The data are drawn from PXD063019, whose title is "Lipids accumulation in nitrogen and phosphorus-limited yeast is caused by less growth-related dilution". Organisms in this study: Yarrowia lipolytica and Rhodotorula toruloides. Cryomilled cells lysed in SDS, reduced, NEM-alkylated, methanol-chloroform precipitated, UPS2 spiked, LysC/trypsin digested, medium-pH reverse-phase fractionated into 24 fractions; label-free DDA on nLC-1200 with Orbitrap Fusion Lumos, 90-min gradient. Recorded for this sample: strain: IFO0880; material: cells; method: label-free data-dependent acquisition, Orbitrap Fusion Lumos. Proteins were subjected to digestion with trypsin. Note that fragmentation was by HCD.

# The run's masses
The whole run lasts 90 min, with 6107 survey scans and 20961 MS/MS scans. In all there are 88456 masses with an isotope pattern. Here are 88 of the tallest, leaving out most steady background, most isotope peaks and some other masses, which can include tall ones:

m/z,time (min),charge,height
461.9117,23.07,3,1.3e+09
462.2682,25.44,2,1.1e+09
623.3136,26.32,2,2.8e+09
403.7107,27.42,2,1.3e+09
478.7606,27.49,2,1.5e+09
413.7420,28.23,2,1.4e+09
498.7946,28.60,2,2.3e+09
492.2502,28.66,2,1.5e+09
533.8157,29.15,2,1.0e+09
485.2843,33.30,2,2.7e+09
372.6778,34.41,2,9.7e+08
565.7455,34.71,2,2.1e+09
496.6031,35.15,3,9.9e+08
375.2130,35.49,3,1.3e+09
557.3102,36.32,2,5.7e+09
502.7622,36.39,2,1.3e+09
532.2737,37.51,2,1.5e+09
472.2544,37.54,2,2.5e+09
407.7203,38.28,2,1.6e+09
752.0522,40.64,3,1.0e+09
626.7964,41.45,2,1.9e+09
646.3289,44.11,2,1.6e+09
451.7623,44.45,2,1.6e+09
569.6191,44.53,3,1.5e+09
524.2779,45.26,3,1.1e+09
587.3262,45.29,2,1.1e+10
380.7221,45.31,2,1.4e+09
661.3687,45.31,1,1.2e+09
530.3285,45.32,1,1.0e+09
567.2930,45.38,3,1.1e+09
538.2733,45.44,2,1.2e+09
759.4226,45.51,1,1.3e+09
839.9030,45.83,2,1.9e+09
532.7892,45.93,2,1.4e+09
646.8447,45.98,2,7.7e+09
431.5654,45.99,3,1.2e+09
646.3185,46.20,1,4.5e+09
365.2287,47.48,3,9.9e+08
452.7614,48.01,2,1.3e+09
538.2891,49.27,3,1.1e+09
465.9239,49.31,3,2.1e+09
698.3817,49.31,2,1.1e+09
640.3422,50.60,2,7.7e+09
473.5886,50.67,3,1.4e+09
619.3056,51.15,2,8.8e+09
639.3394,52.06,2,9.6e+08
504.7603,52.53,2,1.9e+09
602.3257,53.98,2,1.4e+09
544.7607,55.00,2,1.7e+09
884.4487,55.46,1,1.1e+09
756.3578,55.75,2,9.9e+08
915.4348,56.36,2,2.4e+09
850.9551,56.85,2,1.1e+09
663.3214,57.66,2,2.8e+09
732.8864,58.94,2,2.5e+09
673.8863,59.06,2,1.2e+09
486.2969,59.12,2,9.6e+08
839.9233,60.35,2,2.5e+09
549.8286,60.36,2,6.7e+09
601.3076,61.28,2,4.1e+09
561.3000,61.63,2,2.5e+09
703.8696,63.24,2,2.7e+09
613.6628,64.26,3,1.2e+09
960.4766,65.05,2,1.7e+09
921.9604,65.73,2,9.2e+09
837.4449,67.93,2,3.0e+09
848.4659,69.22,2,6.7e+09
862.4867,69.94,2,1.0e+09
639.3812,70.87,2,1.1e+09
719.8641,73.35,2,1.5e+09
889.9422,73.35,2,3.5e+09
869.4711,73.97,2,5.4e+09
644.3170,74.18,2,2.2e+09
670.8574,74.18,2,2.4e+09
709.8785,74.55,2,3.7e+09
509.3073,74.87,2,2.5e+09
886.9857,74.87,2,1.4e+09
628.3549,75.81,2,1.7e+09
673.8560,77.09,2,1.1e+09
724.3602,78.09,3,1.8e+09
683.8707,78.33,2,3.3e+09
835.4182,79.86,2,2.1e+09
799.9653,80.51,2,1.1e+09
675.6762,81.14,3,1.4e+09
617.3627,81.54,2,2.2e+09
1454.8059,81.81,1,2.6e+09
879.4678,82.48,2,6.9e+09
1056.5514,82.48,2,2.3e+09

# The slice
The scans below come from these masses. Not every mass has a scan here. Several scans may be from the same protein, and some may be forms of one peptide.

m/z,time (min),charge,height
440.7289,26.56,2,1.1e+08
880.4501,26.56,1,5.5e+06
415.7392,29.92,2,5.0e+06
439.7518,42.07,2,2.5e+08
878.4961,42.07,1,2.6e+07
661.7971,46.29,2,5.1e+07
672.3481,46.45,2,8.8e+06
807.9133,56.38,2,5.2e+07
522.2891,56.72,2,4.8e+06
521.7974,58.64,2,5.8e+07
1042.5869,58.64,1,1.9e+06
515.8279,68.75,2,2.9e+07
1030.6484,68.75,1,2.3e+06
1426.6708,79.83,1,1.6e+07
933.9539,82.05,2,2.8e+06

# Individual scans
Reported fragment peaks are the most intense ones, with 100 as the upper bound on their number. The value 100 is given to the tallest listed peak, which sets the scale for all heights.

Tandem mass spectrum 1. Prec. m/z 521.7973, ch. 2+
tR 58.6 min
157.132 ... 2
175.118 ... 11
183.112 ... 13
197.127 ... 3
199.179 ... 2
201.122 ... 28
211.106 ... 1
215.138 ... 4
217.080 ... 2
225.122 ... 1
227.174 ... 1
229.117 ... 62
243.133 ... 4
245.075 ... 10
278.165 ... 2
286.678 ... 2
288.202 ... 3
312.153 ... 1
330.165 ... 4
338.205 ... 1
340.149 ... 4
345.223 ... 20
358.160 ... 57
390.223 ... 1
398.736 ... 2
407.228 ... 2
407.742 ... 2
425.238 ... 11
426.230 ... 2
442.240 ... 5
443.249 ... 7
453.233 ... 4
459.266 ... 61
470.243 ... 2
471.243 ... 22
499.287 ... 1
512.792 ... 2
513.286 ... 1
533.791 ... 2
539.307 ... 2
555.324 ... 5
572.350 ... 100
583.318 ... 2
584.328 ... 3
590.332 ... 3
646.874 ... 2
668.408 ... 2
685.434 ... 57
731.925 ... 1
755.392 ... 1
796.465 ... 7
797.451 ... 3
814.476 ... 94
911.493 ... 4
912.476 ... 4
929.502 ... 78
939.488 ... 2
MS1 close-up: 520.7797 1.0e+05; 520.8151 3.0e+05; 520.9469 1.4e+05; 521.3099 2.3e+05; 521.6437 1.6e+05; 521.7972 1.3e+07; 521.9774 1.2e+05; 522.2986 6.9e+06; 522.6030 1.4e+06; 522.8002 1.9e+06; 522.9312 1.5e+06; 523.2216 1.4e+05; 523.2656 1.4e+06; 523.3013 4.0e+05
Suggested sequence: LDELLNGIR (99%)
Protein: DNA-directed RNA polymerase subunit beta (RHTO0S_14e01024g, A0A061BJQ2)
Peak identities:
572.350 y_5
814.476 y_7
929.502 y_8
229.117 b_2
459.266 y_4
685.434 y_6
358.160 b_3
201.122 a_2
471.243 b_4
345.223 y_3
175.118 y_1
245.075 internal DE
443.249 a_4
796.465 y_7-H2O
442.240 y_4-NH3
555.324 y_5-NH3
340.149 b_3-H2O
912.476 y_8-NH3
911.493 y_8-H2O
243.133 internal EL
330.165 a_3
453.233 b_4-H2O
215.138 internal EL-CO
584.328 b_5
288.202 y_2
797.451 y_7-NH3
512.792 parent-H2O^2+
668.408 y_6-NH3
286.678 y_5^2+
217.080 internal DE-CO
407.742 y_7^2+
199.179 internal LL-CO
278.165 y_5-NH3^2+
398.736 y_7-H2O^2+
225.122 internal EL-H2O
227.174 internal LL
755.392 b_7
211.106 b_2-H2O
513.286 parent-NH3^2+

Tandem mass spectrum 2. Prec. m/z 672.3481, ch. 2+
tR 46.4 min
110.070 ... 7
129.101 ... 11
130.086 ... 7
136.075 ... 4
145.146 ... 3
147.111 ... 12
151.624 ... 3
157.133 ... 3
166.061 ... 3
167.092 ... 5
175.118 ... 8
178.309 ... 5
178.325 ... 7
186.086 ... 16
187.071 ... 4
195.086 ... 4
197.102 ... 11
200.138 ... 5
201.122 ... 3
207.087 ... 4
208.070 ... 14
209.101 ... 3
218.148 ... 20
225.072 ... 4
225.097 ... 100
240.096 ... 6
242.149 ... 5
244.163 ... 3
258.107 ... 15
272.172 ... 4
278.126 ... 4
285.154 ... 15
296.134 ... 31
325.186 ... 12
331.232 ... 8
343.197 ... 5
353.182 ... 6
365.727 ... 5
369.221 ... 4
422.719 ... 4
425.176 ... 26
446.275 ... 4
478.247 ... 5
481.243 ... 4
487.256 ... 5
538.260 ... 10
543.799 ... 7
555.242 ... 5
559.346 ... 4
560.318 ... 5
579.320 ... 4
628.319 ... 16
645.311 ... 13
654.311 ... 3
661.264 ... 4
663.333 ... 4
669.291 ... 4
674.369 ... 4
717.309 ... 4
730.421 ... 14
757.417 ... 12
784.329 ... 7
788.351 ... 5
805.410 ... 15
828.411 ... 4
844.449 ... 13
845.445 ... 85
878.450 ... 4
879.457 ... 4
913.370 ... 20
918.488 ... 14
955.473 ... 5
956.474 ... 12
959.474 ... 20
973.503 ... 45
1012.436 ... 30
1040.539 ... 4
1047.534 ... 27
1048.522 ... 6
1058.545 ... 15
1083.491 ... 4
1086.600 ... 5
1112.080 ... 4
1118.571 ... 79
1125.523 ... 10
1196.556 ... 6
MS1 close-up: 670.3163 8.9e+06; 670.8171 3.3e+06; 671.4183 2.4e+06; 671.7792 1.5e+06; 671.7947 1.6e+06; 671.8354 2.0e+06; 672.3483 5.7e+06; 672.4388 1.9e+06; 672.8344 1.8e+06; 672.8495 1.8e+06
Suggested sequence: EGALQDGINSAIR (99%)
Protein: BY PROTMAP: gi|472580420|gb|EMS18224.1| inositol/phosphatidylinositol phosphatase [Rhodosporidium toruloides NP11] gi|647403672|emb|CDR49756.1| RHTO0S32e00188g1_1 [Rhodosporidium toruloides] (FGENESH: predicted gene_16.26, A0A0K3CND0)
Peak identities:
845.445 y_8
973.503 y_9
258.107 b_3
285.154 internal GIN
730.421 y_7
956.474 y_9-NH3
175.118 y_1
543.799 y_10^2+
353.182 b_4-H2O
240.096 b_3-H2O
478.247 y_9-H2O^2+
1086.600 y_10
560.318 y_5
487.256 y_9^2+
242.149 internal GAL
579.320 y_11^2+
828.411 y_8-NH3
481.243 b_5-H2O
663.333 parent-H2O^2+
187.071 b_2
446.275 y_4
Probable second peptide in the scan: SHAEIMDEVIAK [z=2] - y_1 147.111, y_2 218.148, b_2 225.097, b_3 296.134, y_3 331.232, b_4 425.176, b_5 538.260, y_5 559.346, y_6 674.369, b_7 784.329, y_7 805.410, b_8 913.370, b_9 1012.436, y_9 1047.534, y_10 1118.571, b_10 1125.523, b_11 1196.556

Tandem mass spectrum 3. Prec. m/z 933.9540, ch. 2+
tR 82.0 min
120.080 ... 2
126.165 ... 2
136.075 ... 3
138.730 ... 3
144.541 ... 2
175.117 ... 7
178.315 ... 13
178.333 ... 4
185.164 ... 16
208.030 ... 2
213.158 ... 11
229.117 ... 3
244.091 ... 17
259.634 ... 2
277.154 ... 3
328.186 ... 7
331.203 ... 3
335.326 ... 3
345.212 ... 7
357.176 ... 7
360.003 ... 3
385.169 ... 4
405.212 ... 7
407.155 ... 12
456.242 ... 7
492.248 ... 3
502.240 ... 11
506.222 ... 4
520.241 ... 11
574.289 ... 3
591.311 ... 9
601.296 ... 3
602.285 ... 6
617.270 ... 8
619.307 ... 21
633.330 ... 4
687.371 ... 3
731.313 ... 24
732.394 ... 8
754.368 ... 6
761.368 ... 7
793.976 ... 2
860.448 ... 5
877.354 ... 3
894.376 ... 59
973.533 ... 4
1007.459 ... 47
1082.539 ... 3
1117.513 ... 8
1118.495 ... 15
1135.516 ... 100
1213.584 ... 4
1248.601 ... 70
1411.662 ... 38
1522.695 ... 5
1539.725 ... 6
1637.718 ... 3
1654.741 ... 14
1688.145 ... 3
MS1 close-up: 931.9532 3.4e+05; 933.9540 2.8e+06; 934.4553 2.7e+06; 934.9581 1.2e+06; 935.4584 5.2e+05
Suggested sequence: VLDQYIQLYNDC(+125.05)VR (99%)
Protein: a variant or close relative of UROD/MetE-like protein (AAT19DRAFT_12920, A0A2T0AD11)
Peak identities:
1135.516 y_8
1248.601 y_9
894.376 y_6
1007.459 y_7
1411.662 y_10
731.313 y_5
619.307 b_5
244.091 internal DQ
185.164 a_2
1118.495 y_8-NH3
1654.741 y_12
407.155 internal DQY
520.241 internal LDQY
502.240 y_3
213.158 b_2
591.311 a_5
732.394 b_6
1117.513 y_8-H2O
617.270 y_4
456.242 b_4
175.117 y_1
357.176 internal LDQ
328.186 b_3
405.212 internal QYI
602.285 b_5-NH3
1539.725 y_11
860.448 b_7
1522.695 y_11-NH3
973.533 b_8
506.222 internal LYND
1637.718 y_12-NH3
136.075 imm Y
229.117 internal LD
877.354 y_6-NH3
601.296 b_5-H2O
277.154 internal YI

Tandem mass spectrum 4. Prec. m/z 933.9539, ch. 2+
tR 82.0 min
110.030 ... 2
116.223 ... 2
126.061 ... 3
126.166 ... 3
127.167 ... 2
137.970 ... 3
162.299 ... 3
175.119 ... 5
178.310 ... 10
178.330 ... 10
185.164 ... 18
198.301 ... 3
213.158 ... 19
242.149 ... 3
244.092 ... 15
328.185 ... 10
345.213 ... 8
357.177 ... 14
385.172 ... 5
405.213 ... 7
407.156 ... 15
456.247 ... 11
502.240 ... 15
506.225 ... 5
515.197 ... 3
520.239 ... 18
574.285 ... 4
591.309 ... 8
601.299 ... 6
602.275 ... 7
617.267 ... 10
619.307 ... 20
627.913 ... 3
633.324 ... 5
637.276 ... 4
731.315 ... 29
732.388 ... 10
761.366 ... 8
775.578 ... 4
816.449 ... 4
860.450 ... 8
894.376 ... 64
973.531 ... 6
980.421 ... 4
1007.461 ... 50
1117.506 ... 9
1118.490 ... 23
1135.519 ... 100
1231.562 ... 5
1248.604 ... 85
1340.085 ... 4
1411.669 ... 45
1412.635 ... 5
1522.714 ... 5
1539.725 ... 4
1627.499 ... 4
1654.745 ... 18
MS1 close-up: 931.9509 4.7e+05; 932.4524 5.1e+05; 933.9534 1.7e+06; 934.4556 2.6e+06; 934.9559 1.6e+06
Same precursor as scan 3 and at about the same time. The peaks in common include scan 3's y_5, y_6, y_7, y_8, y_9, y_10, y_11 and y_12.
Suggested sequence: VLDQYIQLYNDC(+125.05)VR (99%)
Protein: a variant or close relative of UROD/MetE-like protein (AAT19DRAFT_12920, A0A2T0AD11)
Peak identities:
1135.519 y_8
1248.604 y_9
894.376 y_6
1007.461 y_7
1411.669 y_10
731.315 y_5
1118.490 y_8-NH3
619.307 b_5
213.158 b_2
520.239 internal LDQY
185.164 a_2
1654.745 y_12
407.156 internal DQY
244.092 internal DQ
502.240 y_3
357.177 internal LDQ
456.247 b_4
328.185 b_3
617.267 y_4
732.388 b_6
1117.506 y_8-H2O
860.450 b_7
591.309 a_5
761.366 y_11-H2O^2+
405.213 internal QYI
602.275 b_5-NH3
973.531 b_8
601.299 b_5-H2O
175.119 y_1
1231.562 y_9-NH3
1522.714 y_11-NH3
506.225 internal LYND
1539.725 y_11
242.149 internal IQ

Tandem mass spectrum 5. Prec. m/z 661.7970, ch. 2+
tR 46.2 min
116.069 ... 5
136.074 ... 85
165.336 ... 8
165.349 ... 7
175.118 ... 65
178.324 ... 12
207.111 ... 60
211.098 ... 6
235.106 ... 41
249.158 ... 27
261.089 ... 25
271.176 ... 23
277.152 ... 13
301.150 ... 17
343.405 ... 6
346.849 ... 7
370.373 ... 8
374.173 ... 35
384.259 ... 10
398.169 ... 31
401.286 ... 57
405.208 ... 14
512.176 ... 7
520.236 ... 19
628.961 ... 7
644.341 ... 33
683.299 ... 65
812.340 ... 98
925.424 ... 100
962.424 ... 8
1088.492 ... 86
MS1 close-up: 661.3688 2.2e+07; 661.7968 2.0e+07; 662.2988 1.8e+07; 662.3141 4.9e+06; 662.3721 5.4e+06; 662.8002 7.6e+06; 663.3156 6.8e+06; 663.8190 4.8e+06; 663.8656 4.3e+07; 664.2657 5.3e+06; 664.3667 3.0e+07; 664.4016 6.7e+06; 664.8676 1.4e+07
Suggested sequence: AYYLEYDTER (99%)
Protein: UROD/MetE-like protein (AAT19DRAFT_12920, A0A2T0AD11)
Peak identities:
925.424 y_7
812.340 y_6
1088.492 y_8
136.074 imm Y
175.118 y_1
683.299 y_5
207.111 a_2
235.106 b_2
398.169 b_3
249.158 internal YL-CO
520.236 y_4
405.208 y_3
277.152 internal YL

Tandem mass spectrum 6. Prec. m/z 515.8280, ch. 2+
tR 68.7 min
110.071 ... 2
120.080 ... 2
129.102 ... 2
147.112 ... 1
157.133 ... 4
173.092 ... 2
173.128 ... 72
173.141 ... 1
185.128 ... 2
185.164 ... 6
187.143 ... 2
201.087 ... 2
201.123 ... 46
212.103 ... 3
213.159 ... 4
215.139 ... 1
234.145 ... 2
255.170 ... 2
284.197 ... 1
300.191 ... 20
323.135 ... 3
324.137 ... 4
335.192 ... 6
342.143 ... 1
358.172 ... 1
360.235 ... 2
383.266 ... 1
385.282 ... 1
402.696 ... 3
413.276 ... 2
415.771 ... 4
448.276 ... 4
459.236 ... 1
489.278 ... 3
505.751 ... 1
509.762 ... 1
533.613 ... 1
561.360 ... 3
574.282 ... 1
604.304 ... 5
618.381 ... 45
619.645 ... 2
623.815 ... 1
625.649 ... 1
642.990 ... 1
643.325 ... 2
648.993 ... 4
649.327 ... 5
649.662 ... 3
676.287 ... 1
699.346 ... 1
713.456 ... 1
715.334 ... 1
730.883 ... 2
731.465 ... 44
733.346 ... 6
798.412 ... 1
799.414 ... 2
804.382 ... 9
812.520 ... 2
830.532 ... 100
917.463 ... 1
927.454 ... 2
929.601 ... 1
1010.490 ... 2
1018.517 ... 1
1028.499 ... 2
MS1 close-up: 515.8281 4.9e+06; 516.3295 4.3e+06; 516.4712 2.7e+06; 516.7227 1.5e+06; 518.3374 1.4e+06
Suggested sequence: TVVLGLLTSK (99%)
Protein: UROD/MetE-like protein (AAT19DRAFT_12920, A0A2T0AD11)
Peak identities:
830.532 y_8
173.128 a_2
201.123 b_2
618.381 y_6
731.465 y_7
300.191 b_3
335.192 y_3
185.164 internal VL-CO
448.276 y_4
213.159 internal VL
415.771 y_8^2+
561.360 y_5
234.145 y_2
413.276 b_4
812.520 y_8-H2O
187.143 internal LT-CO
129.102 y_1-H2O
215.139 internal LT
929.601 y_9
385.282 a_4
383.266 internal VLGL
147.112 y_1
284.197 internal LGL
713.456 y_7-H2O
Probable second peptide in the scan: IAEFHTLVETLAEDEGRK [z=4] - b_2 185.128, y_3 360.235, y_4 489.278, y_5 604.304, b_6 699.346, y_6 733.346, y_7 804.382, y_8 917.463, y_9 1018.517

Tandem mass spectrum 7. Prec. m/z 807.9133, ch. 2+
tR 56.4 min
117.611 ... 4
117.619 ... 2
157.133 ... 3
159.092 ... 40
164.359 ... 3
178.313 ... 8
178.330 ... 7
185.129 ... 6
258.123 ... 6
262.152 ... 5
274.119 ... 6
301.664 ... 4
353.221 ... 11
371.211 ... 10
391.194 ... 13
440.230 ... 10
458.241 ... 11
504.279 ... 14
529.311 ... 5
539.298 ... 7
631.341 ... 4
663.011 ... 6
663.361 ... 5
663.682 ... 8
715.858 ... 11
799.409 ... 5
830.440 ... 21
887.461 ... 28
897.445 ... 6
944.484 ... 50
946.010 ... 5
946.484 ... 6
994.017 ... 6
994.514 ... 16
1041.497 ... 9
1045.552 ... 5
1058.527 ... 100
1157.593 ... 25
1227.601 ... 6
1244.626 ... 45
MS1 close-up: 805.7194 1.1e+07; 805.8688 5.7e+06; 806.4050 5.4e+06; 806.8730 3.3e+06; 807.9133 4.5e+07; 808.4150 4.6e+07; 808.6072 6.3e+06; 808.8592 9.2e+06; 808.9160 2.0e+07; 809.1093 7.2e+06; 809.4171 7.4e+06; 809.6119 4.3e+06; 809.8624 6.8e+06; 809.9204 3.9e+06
Suggested sequence: IAWSVNGGPTQIESR (99%)
Protein: DNA-directed RNA polymerase subunit beta (RHTO0S_14e01024g, A0A061BJQ2)
Peak identities:
1058.527 y_10
944.484 y_9
1244.626 y_12
159.092 imm W
887.461 y_8
1157.593 y_11
830.440 y_7
504.279 y_4
391.194 y_3
715.858 y_13^2+
458.241 b_4
440.230 b_4-H2O
371.211 b_3
1041.497 y_10-NH3
539.298 b_5-H2O
1227.601 y_12-NH3
274.119 internal WS
185.129 b_2
258.123 internal AW
262.152 y_2
799.409 parent-NH3^2+
157.133 a_2

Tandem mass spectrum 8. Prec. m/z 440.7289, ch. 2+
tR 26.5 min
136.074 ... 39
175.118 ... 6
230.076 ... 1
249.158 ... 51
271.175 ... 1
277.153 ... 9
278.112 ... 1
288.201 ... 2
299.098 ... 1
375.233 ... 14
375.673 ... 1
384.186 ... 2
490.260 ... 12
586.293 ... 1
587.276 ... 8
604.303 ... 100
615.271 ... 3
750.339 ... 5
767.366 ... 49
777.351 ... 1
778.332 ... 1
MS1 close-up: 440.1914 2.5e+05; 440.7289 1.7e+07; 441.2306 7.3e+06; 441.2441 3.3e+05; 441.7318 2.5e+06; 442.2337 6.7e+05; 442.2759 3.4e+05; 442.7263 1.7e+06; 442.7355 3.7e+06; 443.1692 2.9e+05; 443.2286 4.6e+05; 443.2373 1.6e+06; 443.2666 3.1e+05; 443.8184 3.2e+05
Suggested sequence: LYNDSIR (99%)
Protein: UROD/MetE-like protein (AAT19DRAFT_12920, A0A2T0AD11)
Peak identities:
604.303 y_5
249.158 a_2
767.366 y_6
136.074 imm Y
375.233 y_3
490.260 y_4
277.153 b_2
587.276 y_5-NH3
175.118 y_1
750.339 y_6-NH3
384.186 y_6^2+
288.201 y_2
586.293 y_5-H2O
278.112 internal YN
230.076 internal ND
375.673 y_6-NH3^2+
271.175 y_2-NH3

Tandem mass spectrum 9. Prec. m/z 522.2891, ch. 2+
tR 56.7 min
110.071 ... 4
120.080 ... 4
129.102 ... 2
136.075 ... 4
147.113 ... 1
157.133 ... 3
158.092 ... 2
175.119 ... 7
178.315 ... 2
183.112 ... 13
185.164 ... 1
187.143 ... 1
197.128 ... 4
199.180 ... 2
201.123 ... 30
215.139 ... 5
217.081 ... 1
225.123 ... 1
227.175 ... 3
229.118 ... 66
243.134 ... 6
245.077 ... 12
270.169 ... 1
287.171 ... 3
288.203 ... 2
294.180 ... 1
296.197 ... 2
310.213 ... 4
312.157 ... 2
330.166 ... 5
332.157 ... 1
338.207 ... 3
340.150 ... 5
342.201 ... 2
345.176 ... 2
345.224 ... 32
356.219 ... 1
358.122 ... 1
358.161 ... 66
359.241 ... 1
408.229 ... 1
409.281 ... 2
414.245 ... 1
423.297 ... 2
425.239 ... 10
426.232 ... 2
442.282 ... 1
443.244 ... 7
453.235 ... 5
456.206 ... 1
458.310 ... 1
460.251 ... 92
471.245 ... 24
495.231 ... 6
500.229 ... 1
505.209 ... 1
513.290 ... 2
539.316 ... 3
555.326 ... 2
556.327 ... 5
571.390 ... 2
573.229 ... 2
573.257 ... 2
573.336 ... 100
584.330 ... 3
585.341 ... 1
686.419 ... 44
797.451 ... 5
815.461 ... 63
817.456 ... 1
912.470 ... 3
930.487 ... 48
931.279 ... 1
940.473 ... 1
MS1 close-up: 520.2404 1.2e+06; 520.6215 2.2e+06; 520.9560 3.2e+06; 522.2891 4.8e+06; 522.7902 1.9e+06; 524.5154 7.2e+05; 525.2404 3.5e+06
Compared with scan 1, the neutral mass is about 0.98 Da heavier. Shared peaks include that scan's b_2, b_3, b_4, b_5, y_1, y_2 and y_3. Moved by the same mass, divided by the ion's charge: that scan's y_4 to 460.251, y_5 to 573.336, y_5^2+ to 287.171, y_6 to 686.419, y_7 to 815.461.
Suggested sequence: LDELLN(+0.98)GIR (99%)
Protein: DNA-directed RNA polymerase subunit beta (RHTO0S_14e01024g, A0A061BJQ2)
Peak identities:
573.336 y_5
460.251 y_4
358.161 b_3
229.118 b_2
815.461 y_7
930.487 y_8
686.419 y_6
345.224 y_3
201.123 a_2
471.245 b_4
245.077 internal DE
175.119 y_1
243.134 internal EL
797.451 y_7-H2O
340.150 b_3-H2O
330.166 a_3
215.139 internal EL-CO
453.235 b_4-H2O
227.175 internal LL
287.171 y_5^2+
584.330 b_5
912.470 y_8-H2O
338.207 internal ELL-H2O
288.203 y_2
342.201 internal LLN(+0.98)
199.180 internal LL-CO
158.092 y_1-NH3
356.219 internal ELL
225.123 internal EL-H2O
217.081 internal DE-CO

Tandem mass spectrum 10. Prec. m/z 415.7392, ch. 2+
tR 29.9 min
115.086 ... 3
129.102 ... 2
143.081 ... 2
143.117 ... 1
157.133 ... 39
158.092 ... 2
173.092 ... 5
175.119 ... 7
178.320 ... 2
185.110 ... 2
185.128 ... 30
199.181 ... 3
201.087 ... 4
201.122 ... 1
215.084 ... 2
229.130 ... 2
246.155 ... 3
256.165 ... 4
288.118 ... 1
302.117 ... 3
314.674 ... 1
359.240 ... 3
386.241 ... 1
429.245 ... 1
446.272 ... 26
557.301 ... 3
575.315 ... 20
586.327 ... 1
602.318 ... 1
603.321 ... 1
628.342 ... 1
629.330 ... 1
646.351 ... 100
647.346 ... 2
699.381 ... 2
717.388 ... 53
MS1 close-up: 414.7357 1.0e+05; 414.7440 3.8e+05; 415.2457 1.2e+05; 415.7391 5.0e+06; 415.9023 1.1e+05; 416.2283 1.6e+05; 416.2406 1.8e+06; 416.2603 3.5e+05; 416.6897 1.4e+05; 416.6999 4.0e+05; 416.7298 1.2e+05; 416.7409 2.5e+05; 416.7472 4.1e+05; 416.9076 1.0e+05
Suggested sequence: LAAESLAR (99%)
Protein: BY PROTMAP: gi|342319280|gb|EGU11229.1| Serine/arginine repetitive matrix protein 2 [Rhodotorula glutinis ATCC 204091] (FGENESH: predicted gene_1.830, A0A0K3C5K5)
Peak identities:
646.351 y_6
717.388 y_7
157.133 a_2
185.128 b_2
446.272 y_4
575.315 y_5
175.119 y_1
173.092 internal AE-CO
201.087 internal AE
256.165 b_3
359.240 y_3
557.301 y_5-H2O
246.155 y_2
115.086 internal AA-CO
229.130 y_2-NH3
143.081 internal AA
699.381 y_7-H2O
158.092 y_1-NH3
201.122 internal SL
628.342 y_6-H2O
429.245 y_4-NH3
629.330 y_6-NH3
288.118 internal AES
314.674 y_6-H2O^2+

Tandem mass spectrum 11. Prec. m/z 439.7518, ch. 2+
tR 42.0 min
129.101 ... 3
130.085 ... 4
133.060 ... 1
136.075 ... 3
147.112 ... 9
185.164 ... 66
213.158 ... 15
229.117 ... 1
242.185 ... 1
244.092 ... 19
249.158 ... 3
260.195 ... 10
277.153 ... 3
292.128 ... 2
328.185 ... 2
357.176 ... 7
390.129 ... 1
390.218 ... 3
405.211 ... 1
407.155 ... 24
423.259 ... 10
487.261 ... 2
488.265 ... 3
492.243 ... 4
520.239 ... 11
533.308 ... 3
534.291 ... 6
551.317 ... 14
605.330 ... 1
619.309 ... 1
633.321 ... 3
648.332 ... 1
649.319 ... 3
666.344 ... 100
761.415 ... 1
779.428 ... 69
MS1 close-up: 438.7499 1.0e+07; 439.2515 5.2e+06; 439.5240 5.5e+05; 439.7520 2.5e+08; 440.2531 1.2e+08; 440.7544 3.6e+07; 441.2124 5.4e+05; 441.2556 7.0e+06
Suggested sequence: VLDQYIK (99%)
Protein: UROD/MetE-like protein (AAT19DRAFT_12920, A0A2T0AD11)
Peak identities:
666.344 y_5
779.428 y_6
185.164 a_2
407.155 internal DQY
244.092 internal DQ
213.158 b_2
551.317 y_4
520.239 internal LDQY
423.259 y_3
260.195 y_2
147.112 y_1
357.176 internal LDQ
534.291 y_4-NH3
130.085 y_1-NH3
249.158 internal YI-CO
649.319 y_5-NH3
129.101 y_1-H2O
533.308 y_4-H2O
277.153 internal YI
136.075 imm Y
390.218 y_6^2+
328.185 b_3
292.128 internal QY
648.332 y_5-H2O
229.117 internal LD
405.211 internal QYI
761.415 y_6-H2O
619.309 b_5
242.185 y_2-H2O

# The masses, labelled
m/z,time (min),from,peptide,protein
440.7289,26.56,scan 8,LYNDSIR,UROD/MetE-like protein (A0A2T0AD11)
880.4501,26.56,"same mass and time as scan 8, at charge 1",LYNDSIR,UROD/MetE-like protein (A0A2T0AD11)
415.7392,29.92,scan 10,LAAESLAR,BY PROTMAP: gi|342319280|gb|EGU11229.1| Serine/arginine repetitive matrix protein 2 [Rhodotorula glutinis ATCC 204091] (A0A0K3C5K5)
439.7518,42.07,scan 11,VLDQYIK,UROD/MetE-like protein (A0A2T0AD11)
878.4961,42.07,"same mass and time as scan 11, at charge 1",VLDQYIK,UROD/MetE-like protein (A0A2T0AD11)
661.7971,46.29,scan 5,AYYLEYDTER,UROD/MetE-like protein (A0A2T0AD11)
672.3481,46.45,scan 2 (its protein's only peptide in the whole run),EGALQDGINSAIR,BY PROTMAP: gi|472580420|gb|EMS18224.1| inositol/phosphatidylinositol phosphatase [Rhodosporidium toruloides NP11] gi|647403672|emb|CDR49756.1| RHTO0S32e00188g1_1 [Rhodosporidium toruloides] (A0A0K3CND0) (rests on one peptide)
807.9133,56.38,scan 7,IAWSVNGGPTQIESR,DNA-directed RNA polymerase subunit beta (A0A061BJQ2)
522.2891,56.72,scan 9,LDELLN(+0.98)GIR,DNA-directed RNA polymerase subunit beta (A0A061BJQ2)
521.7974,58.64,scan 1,LDELLNGIR,DNA-directed RNA polymerase subunit beta (A0A061BJQ2)
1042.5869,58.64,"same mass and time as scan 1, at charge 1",LDELLNGIR,DNA-directed RNA polymerase subunit beta (A0A061BJQ2)
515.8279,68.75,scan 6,TVVLGLLTSK,UROD/MetE-like protein (A0A2T0AD11)
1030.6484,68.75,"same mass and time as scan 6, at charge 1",TVVLGLLTSK,UROD/MetE-like protein (A0A2T0AD11)
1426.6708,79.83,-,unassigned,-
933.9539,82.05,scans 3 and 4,VLDQYIQLYNDC(+125.05)VR,a variant or close relative of UROD/MetE-like protein (A0A2T0AD11)

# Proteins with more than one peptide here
- Scans 1, 7 and 9: 2 peptides of DNA-directed RNA polymerase subunit beta (RHTO0S_14e01024g, A0A061BJQ2). These scans cover residues 160-174 and 431-439 of its 1235 residues.
- Scans 3, 4, 5, 6, 8 and 11: 5 peptides of UROD/MetE-like protein (AAT19DRAFT_12920, A0A2T0AD11) or of its close relatives.